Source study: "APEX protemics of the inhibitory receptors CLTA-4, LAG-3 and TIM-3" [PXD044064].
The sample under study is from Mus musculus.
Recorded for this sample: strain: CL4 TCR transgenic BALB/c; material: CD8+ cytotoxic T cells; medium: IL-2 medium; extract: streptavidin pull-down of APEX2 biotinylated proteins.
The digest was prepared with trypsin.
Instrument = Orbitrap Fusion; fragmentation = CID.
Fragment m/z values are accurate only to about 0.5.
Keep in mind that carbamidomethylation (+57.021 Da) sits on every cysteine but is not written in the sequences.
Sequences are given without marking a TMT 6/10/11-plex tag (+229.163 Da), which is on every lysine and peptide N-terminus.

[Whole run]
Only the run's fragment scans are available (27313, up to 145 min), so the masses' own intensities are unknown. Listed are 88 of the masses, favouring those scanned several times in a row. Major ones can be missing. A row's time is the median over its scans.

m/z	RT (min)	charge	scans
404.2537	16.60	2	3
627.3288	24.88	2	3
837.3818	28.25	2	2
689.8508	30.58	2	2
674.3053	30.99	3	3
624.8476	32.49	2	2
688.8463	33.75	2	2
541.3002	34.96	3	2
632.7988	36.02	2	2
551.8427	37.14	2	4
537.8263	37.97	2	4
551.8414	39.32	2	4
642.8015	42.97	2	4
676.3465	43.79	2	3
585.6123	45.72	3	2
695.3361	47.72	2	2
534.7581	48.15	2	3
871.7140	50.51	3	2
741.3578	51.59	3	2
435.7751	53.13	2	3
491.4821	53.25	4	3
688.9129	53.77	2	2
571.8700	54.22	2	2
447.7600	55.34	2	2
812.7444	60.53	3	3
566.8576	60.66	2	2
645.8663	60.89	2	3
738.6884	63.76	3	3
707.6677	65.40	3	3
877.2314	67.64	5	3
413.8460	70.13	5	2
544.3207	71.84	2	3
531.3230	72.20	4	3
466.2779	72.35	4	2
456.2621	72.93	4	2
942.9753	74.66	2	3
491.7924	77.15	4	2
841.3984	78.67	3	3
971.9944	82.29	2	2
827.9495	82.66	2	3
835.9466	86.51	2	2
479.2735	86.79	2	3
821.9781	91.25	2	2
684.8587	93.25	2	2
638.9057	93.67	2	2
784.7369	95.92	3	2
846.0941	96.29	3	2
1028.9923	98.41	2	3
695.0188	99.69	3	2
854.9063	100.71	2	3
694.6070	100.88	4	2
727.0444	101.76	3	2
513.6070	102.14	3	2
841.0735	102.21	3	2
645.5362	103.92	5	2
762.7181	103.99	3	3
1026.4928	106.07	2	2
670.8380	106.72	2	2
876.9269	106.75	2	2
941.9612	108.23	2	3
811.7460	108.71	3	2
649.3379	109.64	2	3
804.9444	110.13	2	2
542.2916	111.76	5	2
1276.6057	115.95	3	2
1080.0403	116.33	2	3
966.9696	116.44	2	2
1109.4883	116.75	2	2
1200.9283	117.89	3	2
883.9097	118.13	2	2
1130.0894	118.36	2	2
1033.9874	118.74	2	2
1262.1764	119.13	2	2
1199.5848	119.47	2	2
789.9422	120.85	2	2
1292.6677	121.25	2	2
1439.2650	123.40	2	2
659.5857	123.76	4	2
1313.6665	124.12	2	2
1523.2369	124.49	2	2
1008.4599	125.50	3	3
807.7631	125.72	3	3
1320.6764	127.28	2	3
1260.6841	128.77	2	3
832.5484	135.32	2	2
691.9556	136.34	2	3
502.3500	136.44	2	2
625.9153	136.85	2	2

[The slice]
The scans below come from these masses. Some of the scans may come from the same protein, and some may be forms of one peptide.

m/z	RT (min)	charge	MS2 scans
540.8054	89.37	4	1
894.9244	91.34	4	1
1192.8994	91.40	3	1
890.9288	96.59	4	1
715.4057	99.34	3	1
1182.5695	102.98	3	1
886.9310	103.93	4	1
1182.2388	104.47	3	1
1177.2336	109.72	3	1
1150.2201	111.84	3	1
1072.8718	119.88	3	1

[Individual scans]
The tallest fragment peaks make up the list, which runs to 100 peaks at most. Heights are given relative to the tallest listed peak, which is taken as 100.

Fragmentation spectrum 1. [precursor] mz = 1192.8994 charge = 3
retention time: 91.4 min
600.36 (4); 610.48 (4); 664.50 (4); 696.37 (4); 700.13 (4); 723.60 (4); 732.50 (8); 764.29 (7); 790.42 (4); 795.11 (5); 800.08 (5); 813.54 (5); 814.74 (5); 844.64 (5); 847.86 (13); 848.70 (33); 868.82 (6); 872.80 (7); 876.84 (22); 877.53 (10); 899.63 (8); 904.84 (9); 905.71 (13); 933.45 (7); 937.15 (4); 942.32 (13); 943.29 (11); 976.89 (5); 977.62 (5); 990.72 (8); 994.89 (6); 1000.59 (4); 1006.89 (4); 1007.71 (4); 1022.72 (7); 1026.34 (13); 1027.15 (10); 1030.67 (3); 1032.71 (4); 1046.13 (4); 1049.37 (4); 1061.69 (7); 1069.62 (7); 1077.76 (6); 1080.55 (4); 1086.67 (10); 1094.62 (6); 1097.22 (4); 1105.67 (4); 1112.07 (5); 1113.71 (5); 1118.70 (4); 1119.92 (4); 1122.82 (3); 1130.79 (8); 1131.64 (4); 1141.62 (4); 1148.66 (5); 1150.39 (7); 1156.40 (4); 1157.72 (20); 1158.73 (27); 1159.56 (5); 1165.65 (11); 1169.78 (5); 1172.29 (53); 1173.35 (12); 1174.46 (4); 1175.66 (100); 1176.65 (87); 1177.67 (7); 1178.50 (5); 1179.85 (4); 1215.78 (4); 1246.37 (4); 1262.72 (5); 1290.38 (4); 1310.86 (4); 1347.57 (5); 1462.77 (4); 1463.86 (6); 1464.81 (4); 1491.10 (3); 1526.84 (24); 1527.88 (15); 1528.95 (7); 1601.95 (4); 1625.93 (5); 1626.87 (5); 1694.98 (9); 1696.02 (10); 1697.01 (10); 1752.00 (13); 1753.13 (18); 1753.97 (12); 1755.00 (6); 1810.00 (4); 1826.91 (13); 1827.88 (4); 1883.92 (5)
Rank 1: NSM[+31.9898]HVDMADEAYSIGPAPSQQSYLAM[+15.9949]EK 0.20; NSMHVDM[+31.9898]ADEAYSIGPAPSQQSYLAM[+15.9949]EK 0.15; another sequence or form 0.65
Too few site-determining ions to place the modification firmly.
Source protein: Methylcrotonoyl-CoA carboxylase subunit alpha, mitochondrial (Mccc1, Q99MR8), if the peptide is right
Fragment ions, assuming the first: 723.60 (y4), 1086.67 (y7), 1526.84 (y11), 1694.98 (y13), 1752.00 (y14), 876.84 (y14++), 1215.78 (y20++), 1262.72 (b9), 1462.77 (b11), 1625.93 (b12), 942.32 (b15++), 990.72 (b16++), 1026.34 (b17++), 1246.37 (b21++), 847.86 (y13++ or b13-H2O++), 904.84 (b14-H2O++ or b14-NH3++), 1527.88 (y11 M+1), 1626.87 (b12 M+1), 1696.02 (y13 M+1), 1753.13 (y14 M+1)

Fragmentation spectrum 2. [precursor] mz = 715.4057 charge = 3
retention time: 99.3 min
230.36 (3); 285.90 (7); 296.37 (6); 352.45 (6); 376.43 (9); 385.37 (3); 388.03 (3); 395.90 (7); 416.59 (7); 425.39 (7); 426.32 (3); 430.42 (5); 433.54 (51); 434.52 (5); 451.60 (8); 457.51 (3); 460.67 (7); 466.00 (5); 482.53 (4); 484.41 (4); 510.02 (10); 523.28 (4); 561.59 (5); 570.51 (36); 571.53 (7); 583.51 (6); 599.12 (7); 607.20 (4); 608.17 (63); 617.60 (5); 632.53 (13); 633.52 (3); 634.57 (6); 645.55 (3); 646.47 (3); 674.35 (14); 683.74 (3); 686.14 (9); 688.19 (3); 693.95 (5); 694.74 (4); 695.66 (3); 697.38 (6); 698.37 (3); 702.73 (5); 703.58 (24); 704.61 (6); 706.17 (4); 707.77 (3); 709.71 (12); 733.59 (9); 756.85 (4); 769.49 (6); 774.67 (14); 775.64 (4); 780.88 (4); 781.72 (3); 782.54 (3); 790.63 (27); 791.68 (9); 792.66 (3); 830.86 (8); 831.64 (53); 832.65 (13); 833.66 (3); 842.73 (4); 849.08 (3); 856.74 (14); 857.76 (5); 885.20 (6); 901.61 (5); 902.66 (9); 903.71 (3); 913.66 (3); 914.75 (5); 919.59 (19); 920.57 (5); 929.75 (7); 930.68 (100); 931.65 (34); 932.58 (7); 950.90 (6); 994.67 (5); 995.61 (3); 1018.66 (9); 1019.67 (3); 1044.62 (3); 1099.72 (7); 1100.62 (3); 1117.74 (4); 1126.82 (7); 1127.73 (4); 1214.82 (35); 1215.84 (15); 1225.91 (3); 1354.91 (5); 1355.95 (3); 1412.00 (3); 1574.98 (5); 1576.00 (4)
Rank 1: SIMAAAGVPVVEGYHGK 0.99
Source protein: Methylcrotonoyl-CoA carboxylase subunit alpha, mitochondrial (Mccc1, Q99MR8)
Fragment ions: 376.43 (y1), 433.54 (y2), 570.51 (y3), 733.59 (y4), 790.63 (y5), 395.90 (y5++), 919.59 (y6), 1018.66 (y7), 510.02 (y7++), 1117.74 (y8), 1214.82 (y9), 608.17 (y9++), 686.14 (y11++), 914.75 (y16++), 430.42 (b2), 561.59 (b3), 632.53 (b4), 703.58 (b5), 774.67 (b6), 831.64 (b7), 930.68 (b8), 466.00 (b8++), 1126.82 (b10), 1225.91 (b11), 1354.91 (b12), 1412.00 (b13), 1574.98 (b14), 856.74 (b15++), 885.20 (b16++), 901.61 (y6-H2O), 902.66 (y6-NH3), 1099.72 (y8-H2O), 709.71 (p-H2O+++), 434.52 (y2 M+1), 571.53 (y3 M+1), 633.52 (b4 M+1), 704.61 (b5 M+1), 775.64 (b6 M+1), 791.68 (y5 M+1), 832.65 (b7 M+1), 903.71 (y6-NH3 M+1), 920.57 (y6 M+1), 931.65 (b8 M+1), 1019.67 (y7 M+1), 1100.62 (y8-H2O M+1), 1127.73 (b10 M+1), 1215.84 (y9 M+1), 1355.95 (b12 M+1), 1576.00 (b14 M+1)

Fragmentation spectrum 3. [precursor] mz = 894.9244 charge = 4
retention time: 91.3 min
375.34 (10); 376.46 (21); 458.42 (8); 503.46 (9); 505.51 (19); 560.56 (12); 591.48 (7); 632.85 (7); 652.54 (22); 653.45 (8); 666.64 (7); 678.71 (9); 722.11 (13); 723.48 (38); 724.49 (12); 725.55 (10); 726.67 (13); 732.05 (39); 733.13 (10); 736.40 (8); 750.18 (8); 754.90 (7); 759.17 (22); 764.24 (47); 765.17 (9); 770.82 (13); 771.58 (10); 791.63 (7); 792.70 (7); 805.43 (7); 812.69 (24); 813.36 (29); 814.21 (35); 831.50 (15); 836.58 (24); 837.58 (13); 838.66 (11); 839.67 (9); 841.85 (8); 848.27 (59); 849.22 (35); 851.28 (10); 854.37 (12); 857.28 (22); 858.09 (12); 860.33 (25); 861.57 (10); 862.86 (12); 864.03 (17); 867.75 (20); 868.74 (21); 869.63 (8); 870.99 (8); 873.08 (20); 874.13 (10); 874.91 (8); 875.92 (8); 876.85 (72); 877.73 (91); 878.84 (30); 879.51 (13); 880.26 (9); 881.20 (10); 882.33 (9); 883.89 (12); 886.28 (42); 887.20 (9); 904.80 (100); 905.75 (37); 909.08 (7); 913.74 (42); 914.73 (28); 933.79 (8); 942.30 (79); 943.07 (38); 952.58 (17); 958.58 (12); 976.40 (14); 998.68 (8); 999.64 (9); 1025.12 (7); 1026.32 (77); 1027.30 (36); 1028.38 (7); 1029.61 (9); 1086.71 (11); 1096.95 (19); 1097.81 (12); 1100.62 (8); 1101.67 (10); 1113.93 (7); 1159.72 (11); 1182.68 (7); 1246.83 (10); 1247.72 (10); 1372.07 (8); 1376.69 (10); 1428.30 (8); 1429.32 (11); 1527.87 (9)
Rank 1: NSM[+31.9898]HVDMADEAYSIGPAPSQQSYLAM[+15.9949]EK 0.50; NSMHVDM[+31.9898]ADEAYSIGPAPSQQSYLAM[+15.9949]EK 0.35; another sequence or form 0.15
Too few site-determining ions to place the modification firmly.
Source protein: Methylcrotonoyl-CoA carboxylase subunit alpha, mitochondrial (Mccc1, Q99MR8)
Fragment ions, assuming the first: 376.46 (y1), 505.51 (y2), 652.54 (y3), 723.48 (y4), 836.58 (y5), 999.64 (y6), 1086.71 (y7), 764.24 (y11++), 848.27 (y13++), 876.85 (y14++), 732.05 (b11++), 913.74 (b14++), 942.30 (b15++), 1026.32 (b17++), 1527.87 (b26-H2O++), 813.36 (b5-NH3 or b12++), 653.45 (y3 M+1), 724.49 (y4 M+1), 837.58 (y5 M+1)

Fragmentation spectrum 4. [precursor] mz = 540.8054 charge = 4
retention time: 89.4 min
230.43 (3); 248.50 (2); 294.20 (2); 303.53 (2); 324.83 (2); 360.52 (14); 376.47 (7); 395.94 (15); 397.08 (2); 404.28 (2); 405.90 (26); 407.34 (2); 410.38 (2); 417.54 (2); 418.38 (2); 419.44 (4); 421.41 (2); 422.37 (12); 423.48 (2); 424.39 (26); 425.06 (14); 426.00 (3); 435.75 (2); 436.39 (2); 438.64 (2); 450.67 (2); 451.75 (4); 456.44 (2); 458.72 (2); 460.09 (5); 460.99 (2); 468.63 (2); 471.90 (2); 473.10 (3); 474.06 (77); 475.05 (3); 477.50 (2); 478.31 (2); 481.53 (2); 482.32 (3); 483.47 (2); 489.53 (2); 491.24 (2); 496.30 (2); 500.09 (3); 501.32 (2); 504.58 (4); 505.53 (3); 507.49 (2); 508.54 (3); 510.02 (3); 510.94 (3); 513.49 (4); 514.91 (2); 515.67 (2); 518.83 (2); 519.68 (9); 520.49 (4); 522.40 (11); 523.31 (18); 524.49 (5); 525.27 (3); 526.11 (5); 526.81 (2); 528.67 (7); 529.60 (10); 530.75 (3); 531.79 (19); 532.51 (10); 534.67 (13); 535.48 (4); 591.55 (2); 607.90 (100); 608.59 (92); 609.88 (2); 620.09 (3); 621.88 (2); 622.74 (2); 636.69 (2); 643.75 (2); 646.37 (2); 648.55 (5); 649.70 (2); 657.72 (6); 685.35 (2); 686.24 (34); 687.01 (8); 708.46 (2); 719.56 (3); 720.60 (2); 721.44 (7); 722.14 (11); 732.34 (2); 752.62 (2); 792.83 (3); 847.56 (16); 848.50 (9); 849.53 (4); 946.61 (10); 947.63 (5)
Relative to scan 2, the neutral mass is about 16.00 Da heavier. Shared peaks include scan 2's y1 and y9++. Shifted by that mass, divided by the ion's charge: that scan's b5 to 719.56, b7 to 847.56, b8 to 946.61, b8++ to 474.06.
Rank 1: SIM[+15.9949]AAAGVPVVEGYHGK 0.98
Source protein: Methylcrotonoyl-CoA carboxylase subunit alpha, mitochondrial (Mccc1, Q99MR8)
Fragment ions: 376.47 (y1), 607.90 (y9++), 405.90 (y9+++), 721.44 (y12++), 719.56 (b5), 360.52 (b5++), 847.56 (b7), 424.39 (b7++), 946.61 (b8), 474.06 (b8++), 522.40 (b9++), 395.94 (y5++ or b6++), 686.24 (y11++ or b12++), 848.50 (b7 M+1), 947.63 (b8 M+1)

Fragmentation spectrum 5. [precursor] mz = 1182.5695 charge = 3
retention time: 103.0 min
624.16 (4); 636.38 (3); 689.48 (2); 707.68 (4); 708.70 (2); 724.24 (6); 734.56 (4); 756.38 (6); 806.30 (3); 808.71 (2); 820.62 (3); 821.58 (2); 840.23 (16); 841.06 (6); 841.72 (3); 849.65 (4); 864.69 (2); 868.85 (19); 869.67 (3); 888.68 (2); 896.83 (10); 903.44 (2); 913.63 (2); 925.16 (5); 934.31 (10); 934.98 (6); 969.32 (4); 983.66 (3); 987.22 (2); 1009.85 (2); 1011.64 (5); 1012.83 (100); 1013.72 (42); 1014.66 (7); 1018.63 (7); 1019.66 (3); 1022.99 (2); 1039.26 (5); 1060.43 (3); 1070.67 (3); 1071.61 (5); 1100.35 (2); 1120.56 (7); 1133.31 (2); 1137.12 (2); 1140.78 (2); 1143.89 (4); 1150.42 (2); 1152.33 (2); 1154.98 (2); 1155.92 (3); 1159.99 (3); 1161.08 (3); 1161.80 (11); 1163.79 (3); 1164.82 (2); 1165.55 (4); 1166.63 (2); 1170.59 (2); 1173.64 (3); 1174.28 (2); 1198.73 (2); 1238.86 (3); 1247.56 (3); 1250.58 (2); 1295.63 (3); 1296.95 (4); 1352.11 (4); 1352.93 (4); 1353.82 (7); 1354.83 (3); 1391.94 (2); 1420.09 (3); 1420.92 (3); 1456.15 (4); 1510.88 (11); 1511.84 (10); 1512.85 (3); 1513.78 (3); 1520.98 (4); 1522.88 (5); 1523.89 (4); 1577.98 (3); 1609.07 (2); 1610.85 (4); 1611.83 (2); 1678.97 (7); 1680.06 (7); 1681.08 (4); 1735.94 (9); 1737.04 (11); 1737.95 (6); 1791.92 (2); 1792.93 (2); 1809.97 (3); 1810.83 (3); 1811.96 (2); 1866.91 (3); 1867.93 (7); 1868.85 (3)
Rank 1: N[+0.9840]SM[+15.9949]HVDMADEAYSIGPAPSQQSYLAMEK 0.40; N[+0.9840]SMHVDM[+15.9949]ADEAYSIGPAPSQQSYLAMEK 0.35; another sequence or form 0.25
Too few site-determining ions to place the modification firmly.
Source protein: Methylcrotonoyl-CoA carboxylase subunit alpha, mitochondrial (Mccc1, Q99MR8), if the peptide is right
Fragment ions, assuming the first: 636.38 (y3), 820.62 (y5), 983.66 (y6), 1070.67 (y7), 1198.73 (y8), 1510.88 (y11), 1678.97 (y13), 840.23 (y13++), 1735.94 (y14), 868.85 (y14++), 925.16 (y15++), 1247.56 (b9), 1610.85 (b12), 1867.93 (b15), 934.31 (b15++), 1018.63 (b17++), 896.83 (b14-H2O++), 1511.84 (y11 M+1), 1611.83 (b12 M+1), 1680.06 (y13 M+1), 1737.04 (y14 M+1), 1868.85 (b15 M+1)

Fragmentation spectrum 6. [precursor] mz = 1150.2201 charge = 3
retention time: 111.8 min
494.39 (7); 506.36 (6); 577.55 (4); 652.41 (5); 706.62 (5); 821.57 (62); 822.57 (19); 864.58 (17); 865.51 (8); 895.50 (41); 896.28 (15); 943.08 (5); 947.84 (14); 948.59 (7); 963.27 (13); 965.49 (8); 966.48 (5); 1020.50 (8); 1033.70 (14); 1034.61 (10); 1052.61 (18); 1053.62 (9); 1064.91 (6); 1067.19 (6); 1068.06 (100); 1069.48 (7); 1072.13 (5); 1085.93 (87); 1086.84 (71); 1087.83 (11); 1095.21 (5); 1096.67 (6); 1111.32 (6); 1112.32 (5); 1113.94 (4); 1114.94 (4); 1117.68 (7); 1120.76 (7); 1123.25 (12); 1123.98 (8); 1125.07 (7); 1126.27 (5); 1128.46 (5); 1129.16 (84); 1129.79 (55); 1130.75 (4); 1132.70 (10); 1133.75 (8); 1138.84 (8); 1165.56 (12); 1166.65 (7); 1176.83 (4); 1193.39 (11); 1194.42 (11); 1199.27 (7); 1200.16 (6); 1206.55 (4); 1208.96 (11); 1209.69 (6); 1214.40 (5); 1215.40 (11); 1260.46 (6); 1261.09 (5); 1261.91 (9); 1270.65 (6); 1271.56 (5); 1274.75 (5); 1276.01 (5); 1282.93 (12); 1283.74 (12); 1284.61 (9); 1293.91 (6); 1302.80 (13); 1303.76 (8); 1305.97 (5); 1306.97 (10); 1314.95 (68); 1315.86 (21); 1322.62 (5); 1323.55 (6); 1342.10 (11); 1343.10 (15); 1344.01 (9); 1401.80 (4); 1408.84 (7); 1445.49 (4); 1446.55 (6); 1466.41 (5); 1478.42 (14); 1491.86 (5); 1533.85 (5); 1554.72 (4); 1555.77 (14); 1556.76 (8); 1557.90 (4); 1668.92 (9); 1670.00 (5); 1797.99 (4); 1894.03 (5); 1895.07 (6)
Rank 1: IYAEDPDNNFM[+15.9949]PGAGPLVHLSTPSADMSTR 0.99
Source protein: Methylcrotonoyl-CoA carboxylase subunit alpha, mitochondrial (Mccc1, Q99MR8)
Fragment ions: 494.39 (y4), 864.58 (y8), 965.49 (y9), 1052.61 (y10), 1165.56 (y11), 1302.80 (y12), 1401.80 (y13), 1668.92 (y16), 1894.03 (y19), 947.84 (y19++), 1208.96 (y23++), 1314.95 (y25++), 506.36 (b2), 577.55 (b3), 706.62 (b4), 821.57 (b5), 1033.70 (b7), 1261.91 (b9), 1408.84 (b10), 1555.77 (b11), 1199.27 (b20++), 1342.10 (b23++), 1478.42 (b26++), 1085.93 (y21-H2O++), 1129.79 (b8-H2O), 822.57 (b5 M+1), 865.51 (y8 M+1), 966.48 (y9 M+1), 1034.61 (b7 M+1), 1053.62 (y10 M+1), 1130.75 (b8-H2O M+1), 1166.65 (y11 M+1), 1303.76 (y12 M+1), 1556.76 (b11 M+1), 1670.00 (y16 M+1), 1895.07 (y19 M+1)

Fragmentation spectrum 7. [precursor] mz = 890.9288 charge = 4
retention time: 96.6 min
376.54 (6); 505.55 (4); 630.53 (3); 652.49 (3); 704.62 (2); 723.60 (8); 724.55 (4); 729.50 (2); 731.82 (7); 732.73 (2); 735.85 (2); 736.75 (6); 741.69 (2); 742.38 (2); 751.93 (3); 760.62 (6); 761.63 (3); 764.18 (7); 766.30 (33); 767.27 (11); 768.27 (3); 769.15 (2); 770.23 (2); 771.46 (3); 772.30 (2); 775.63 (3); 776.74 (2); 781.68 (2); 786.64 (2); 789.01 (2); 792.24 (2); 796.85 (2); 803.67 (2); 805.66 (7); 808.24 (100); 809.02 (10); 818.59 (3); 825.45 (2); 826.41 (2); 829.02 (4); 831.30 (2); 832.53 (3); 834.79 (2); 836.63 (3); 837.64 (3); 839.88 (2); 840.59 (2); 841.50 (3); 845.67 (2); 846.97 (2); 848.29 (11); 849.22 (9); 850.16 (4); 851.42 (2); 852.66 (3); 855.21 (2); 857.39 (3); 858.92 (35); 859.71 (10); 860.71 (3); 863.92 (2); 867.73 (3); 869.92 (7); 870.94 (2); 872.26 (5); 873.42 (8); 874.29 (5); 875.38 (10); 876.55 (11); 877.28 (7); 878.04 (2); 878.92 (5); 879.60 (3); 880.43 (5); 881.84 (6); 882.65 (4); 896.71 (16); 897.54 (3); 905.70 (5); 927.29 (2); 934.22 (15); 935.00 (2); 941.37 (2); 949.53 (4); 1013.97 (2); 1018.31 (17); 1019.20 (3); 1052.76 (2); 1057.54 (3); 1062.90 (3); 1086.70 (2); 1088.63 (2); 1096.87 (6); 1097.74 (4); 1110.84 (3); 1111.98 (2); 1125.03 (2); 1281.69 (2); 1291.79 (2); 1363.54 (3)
Rank 1: NSMHVDM[+15.9949]ADEAYSIGPAPSQQSYLAM[+15.9949]EK 0.50; NSM[+15.9949]HVDMADEAYSIGPAPSQQSYLAM[+15.9949]EK 0.40
Too few site-determining ions to place the modification firmly.
Source protein: Methylcrotonoyl-CoA carboxylase subunit alpha, mitochondrial (Mccc1, Q99MR8)
Fragment ions, assuming the first: 652.49 (y3), 1086.70 (y7), 848.29 (y13++), 876.55 (y14++), 934.22 (b15++), 1018.31 (b17++)

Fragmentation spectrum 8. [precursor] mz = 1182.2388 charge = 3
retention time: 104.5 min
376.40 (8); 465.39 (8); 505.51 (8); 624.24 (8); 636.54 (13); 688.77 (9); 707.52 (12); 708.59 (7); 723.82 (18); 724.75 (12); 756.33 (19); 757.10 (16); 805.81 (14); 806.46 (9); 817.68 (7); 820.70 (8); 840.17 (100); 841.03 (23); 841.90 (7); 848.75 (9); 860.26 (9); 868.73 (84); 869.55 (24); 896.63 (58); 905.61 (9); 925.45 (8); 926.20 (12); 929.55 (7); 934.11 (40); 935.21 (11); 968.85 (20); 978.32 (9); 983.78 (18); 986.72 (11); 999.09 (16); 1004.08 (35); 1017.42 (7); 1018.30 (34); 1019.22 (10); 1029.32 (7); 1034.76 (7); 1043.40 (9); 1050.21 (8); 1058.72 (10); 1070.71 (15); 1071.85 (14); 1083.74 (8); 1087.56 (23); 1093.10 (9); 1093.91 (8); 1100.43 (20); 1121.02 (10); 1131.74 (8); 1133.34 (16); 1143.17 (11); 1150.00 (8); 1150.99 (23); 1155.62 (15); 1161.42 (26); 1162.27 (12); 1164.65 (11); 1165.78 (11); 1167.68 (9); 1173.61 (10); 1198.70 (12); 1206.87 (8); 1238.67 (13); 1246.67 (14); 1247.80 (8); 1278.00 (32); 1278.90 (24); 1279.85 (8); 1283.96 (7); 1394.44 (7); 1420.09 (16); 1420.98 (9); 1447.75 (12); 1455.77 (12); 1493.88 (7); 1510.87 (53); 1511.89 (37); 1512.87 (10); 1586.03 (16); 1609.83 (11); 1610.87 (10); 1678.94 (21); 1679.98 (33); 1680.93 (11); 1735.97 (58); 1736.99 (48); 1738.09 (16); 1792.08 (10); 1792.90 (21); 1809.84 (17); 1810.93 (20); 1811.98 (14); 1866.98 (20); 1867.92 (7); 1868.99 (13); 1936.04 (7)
Rank 1: NSM[+15.9949]HVDMADEAYSIGPAPSQQSYLAMEK 0.85; NSMHVDM[+15.9949]ADEAYSIGPAPSQQSYLAMEK 0.10
Too few site-determining ions to place the modification firmly.
Source protein: Methylcrotonoyl-CoA carboxylase subunit alpha, mitochondrial (Mccc1, Q99MR8)
Fragment ions, assuming the first: 376.40 (y1), 505.51 (y2), 636.54 (y3), 707.52 (y4), 820.70 (y5), 983.78 (y6), 1070.71 (y7), 1198.70 (y8), 1510.87 (y11), 1678.94 (y13), 840.17 (y13++), 1735.97 (y14), 868.73 (y14++), 1936.04 (y16), 968.85 (y16++), 1050.21 (y17++), 1150.00 (y19++), 929.55 (b6), 465.39 (b6++), 1131.74 (b8), 1246.67 (b9), 723.82 (b11++), 1609.83 (b12), 1809.84 (b14), 905.61 (b14++), 1866.98 (b15), 934.11 (b15++), 1018.30 (b17++), 1420.09 (b24++), 1493.88 (y11-NH3), 896.63 (b14-H2O++), 708.59 (y4 M+1), 1247.80 (b9 M+1), 1511.89 (y11 M+1), 1610.87 (b12 M+1), 1736.99 (y14 M+1), 1810.93 (b14 M+1), 1867.92 (b15 M+1)

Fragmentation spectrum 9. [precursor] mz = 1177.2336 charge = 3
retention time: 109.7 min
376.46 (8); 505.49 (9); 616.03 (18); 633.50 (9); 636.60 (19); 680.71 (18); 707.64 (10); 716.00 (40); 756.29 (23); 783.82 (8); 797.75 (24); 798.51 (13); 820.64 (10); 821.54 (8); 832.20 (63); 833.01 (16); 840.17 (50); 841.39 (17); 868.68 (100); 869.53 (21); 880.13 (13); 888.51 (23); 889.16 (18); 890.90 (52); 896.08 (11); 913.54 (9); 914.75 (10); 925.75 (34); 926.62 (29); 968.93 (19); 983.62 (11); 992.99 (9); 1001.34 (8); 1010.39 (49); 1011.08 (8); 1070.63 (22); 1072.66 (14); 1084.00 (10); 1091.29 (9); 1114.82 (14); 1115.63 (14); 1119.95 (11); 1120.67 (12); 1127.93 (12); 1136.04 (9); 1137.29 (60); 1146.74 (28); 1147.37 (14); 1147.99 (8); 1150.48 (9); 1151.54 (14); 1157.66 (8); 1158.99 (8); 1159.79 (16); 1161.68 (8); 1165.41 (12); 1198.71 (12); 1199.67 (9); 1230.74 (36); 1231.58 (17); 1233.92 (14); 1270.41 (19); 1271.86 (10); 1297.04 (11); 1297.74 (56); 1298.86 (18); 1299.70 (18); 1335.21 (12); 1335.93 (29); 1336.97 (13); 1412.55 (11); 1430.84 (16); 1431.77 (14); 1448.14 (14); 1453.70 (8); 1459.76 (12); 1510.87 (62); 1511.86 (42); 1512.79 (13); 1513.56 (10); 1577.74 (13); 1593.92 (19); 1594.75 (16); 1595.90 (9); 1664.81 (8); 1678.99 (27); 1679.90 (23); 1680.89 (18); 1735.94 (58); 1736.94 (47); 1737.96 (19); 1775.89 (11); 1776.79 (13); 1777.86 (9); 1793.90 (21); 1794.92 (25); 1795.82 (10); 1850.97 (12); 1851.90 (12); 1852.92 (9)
Against scan 8, the neutral mass is about 15.02 Da lighter. Shared peaks include scan 8's y8, y11, y13, y13++, y14, y14++, y16++ and y19++. Shifted by that mass, divided by the ion's charge: that scan's b17++ to 1010.39, b24++ to 1412.55.
Rank 1: N[+0.9840]SMHVDMADEAYSIGPAPSQQSYLAMEK 0.65; another sequence or form 0.35
Source protein: Methylcrotonoyl-CoA carboxylase subunit alpha, mitochondrial (Mccc1, Q99MR8), if the peptide is right
Fragment ions: 376.46 (y1), 505.49 (y2), 820.64 (y5), 983.62 (y6), 1070.63 (y7), 1198.71 (y8), 1510.87 (y11), 1678.99 (y13), 840.17 (y13++), 1735.94 (y14), 868.68 (y14++), 968.93 (y16++), 1150.48 (y19++), 1010.39 (b17++), 1230.74 (b21++), 1412.55 (b24++), 1664.81 (b13-NH3), 889.16 (b14-H2O++), 1001.34 (b17-H2O++), 1157.66 (b20-H2O++), 1577.74 (b27++ or b12-NH3), 1199.67 (y8 M+1), 1511.86 (y11 M+1), 1679.90 (y13 M+1), 1736.94 (y14 M+1)

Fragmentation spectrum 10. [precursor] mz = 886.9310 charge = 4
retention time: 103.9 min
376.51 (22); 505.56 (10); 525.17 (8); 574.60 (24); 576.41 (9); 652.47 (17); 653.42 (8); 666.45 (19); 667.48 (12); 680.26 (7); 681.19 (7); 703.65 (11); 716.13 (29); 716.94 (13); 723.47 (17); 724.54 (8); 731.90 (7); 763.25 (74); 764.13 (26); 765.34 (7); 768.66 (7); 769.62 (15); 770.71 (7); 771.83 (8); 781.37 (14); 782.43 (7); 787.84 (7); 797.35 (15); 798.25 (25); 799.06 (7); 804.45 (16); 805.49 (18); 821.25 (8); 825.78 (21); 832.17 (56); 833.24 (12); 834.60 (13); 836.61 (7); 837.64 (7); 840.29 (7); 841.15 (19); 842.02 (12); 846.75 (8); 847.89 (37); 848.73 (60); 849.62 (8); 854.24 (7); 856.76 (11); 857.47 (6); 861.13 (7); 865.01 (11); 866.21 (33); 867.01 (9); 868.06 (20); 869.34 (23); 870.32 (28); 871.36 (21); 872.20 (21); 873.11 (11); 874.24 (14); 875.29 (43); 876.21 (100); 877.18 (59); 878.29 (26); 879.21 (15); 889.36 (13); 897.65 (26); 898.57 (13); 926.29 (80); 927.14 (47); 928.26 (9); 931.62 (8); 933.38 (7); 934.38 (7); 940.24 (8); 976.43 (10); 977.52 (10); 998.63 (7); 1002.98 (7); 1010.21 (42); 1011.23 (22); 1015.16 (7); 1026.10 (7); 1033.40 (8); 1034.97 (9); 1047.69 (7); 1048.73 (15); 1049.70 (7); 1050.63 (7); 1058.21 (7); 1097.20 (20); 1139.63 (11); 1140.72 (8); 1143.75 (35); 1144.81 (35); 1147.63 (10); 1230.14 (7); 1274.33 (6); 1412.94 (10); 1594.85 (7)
Rank 1: NSMHVDMADEAYSIGPAPSQQSYLAM[+15.9949]EK 0.99
Source protein: Methylcrotonoyl-CoA carboxylase subunit alpha, mitochondrial (Mccc1, Q99MR8)
Fragment ions: 376.51 (y1), 505.56 (y2), 652.47 (y3), 723.47 (y4), 836.61 (y5), 847.89 (y13++), 876.21 (y14++), 976.43 (y16++), 1058.21 (y17++), 798.25 (b5), 680.26 (b10++), 797.35 (b12++), 841.15 (b13++), 897.65 (b14++), 926.29 (b15++), 1010.21 (b17++), 1230.14 (b21++), 781.37 (b5-NH3), 653.42 (y3 M+1), 724.54 (y4 M+1), 782.43 (b5-NH3 M+1), 799.06 (b5 M+1)

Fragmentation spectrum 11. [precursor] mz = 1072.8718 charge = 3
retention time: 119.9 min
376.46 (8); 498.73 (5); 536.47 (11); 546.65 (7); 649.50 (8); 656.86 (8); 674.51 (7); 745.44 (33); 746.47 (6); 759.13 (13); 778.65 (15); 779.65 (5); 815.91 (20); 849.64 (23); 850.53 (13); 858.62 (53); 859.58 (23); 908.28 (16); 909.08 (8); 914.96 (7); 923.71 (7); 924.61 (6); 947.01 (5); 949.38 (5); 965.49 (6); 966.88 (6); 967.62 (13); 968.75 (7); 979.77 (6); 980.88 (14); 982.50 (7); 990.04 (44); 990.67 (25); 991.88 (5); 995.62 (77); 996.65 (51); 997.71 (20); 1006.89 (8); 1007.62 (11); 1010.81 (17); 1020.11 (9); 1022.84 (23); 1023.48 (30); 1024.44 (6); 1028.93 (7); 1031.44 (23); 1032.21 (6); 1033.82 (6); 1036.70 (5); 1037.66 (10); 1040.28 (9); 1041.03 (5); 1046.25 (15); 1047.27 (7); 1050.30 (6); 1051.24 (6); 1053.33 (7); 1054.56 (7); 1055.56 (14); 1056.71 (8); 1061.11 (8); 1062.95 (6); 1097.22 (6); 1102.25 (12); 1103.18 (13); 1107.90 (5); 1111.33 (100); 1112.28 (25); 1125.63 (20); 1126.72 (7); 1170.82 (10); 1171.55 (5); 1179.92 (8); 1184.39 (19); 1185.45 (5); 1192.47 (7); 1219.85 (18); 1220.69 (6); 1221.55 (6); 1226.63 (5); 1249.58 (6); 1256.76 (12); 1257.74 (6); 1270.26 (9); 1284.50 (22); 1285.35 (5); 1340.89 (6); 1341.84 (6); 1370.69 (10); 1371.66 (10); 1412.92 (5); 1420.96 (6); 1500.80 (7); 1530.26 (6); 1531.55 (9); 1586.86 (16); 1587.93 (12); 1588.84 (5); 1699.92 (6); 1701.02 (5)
Rank 1: SSAAQAIHPGYGFLSEN[+0.9840]MEFAELCK 0.40; SSAAQAIHPGYGFLSENMEFAELCK selected as M+1 0.15; another sequence or form 0.45
Source protein: Methylcrotonoyl-CoA carboxylase subunit alpha, mitochondrial (Mccc1, Q99MR8), if the peptide is right
Fragment ions, assuming the first: 376.46 (y1), 536.47 (y2), 649.50 (y3), 778.65 (y4), 849.64 (y5), 996.65 (y6), 1125.63 (y7), 1256.76 (y8), 1500.80 (y10), 674.51 (b5), 745.44 (b6), 858.62 (b7), 995.62 (b8), 759.13 (b13++), 815.91 (b14++), 923.71 (b16++), 1111.33 (b19++), 1284.50 (b22++), 1699.92 (b15-NH3), 1037.66 (b18-H2O++), 1102.25 (b19-H2O++), 967.62 (a8 or y24+++), 746.47 (b6 M+1), 779.65 (y4 M+1), 850.53 (y5 M+1), 859.58 (b7 M+1), 997.71 (y6 M+1), 1126.72 (y7 M+1), 1257.74 (y8 M+1)

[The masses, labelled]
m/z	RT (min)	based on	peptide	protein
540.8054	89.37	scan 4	SIM[+15.9949]AAAGVPVVEGYHGK	Mccc1
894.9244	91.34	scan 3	NSM[+31.9898]HVDMADEAYSIGPAPSQQSYLAM[+15.9949]EK (site uncertain)	Mccc1
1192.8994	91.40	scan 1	NSM[+31.9898]HVDMADEAYSIGPAPSQQSYLAM[+15.9949]EK (only a guess)	Mccc1, if the peptide is right
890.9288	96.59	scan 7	NSMHVDM[+15.9949]ADEAYSIGPAPSQQSYLAM[+15.9949]EK (site uncertain)	Mccc1
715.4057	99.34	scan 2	SIMAAAGVPVVEGYHGK	Mccc1
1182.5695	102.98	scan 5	N[+0.9840]SM[+15.9949]HVDMADEAYSIGPAPSQQSYLAMEK (only a guess)	Mccc1, if the peptide is right
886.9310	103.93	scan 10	NSMHVDMADEAYSIGPAPSQQSYLAM[+15.9949]EK	Mccc1
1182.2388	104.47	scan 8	NSM[+15.9949]HVDMADEAYSIGPAPSQQSYLAMEK (site uncertain)	Mccc1
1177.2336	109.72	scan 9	N[+0.9840]SMHVDMADEAYSIGPAPSQQSYLAMEK (uncertain)	Mccc1, if the peptide is right
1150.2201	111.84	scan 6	IYAEDPDNNFM[+15.9949]PGAGPLVHLSTPSADMSTR	Mccc1
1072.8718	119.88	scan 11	SSAAQAIHPGYGFLSEN[+0.9840]MEFAELCK (only a guess)	Mccc1, if the peptide is right

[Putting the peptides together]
- Scans 2, 3, 4, 6, 7, 8 and 10: 3 peptides of Methylcrotonoyl-CoA carboxylase subunit alpha, mitochondrial (Mccc1, Q99MR8). These scans cover residues 81-108, 164-180 and 382-411 of its 717 residues. Scans 1, 5, 9 and 11 may belong here too.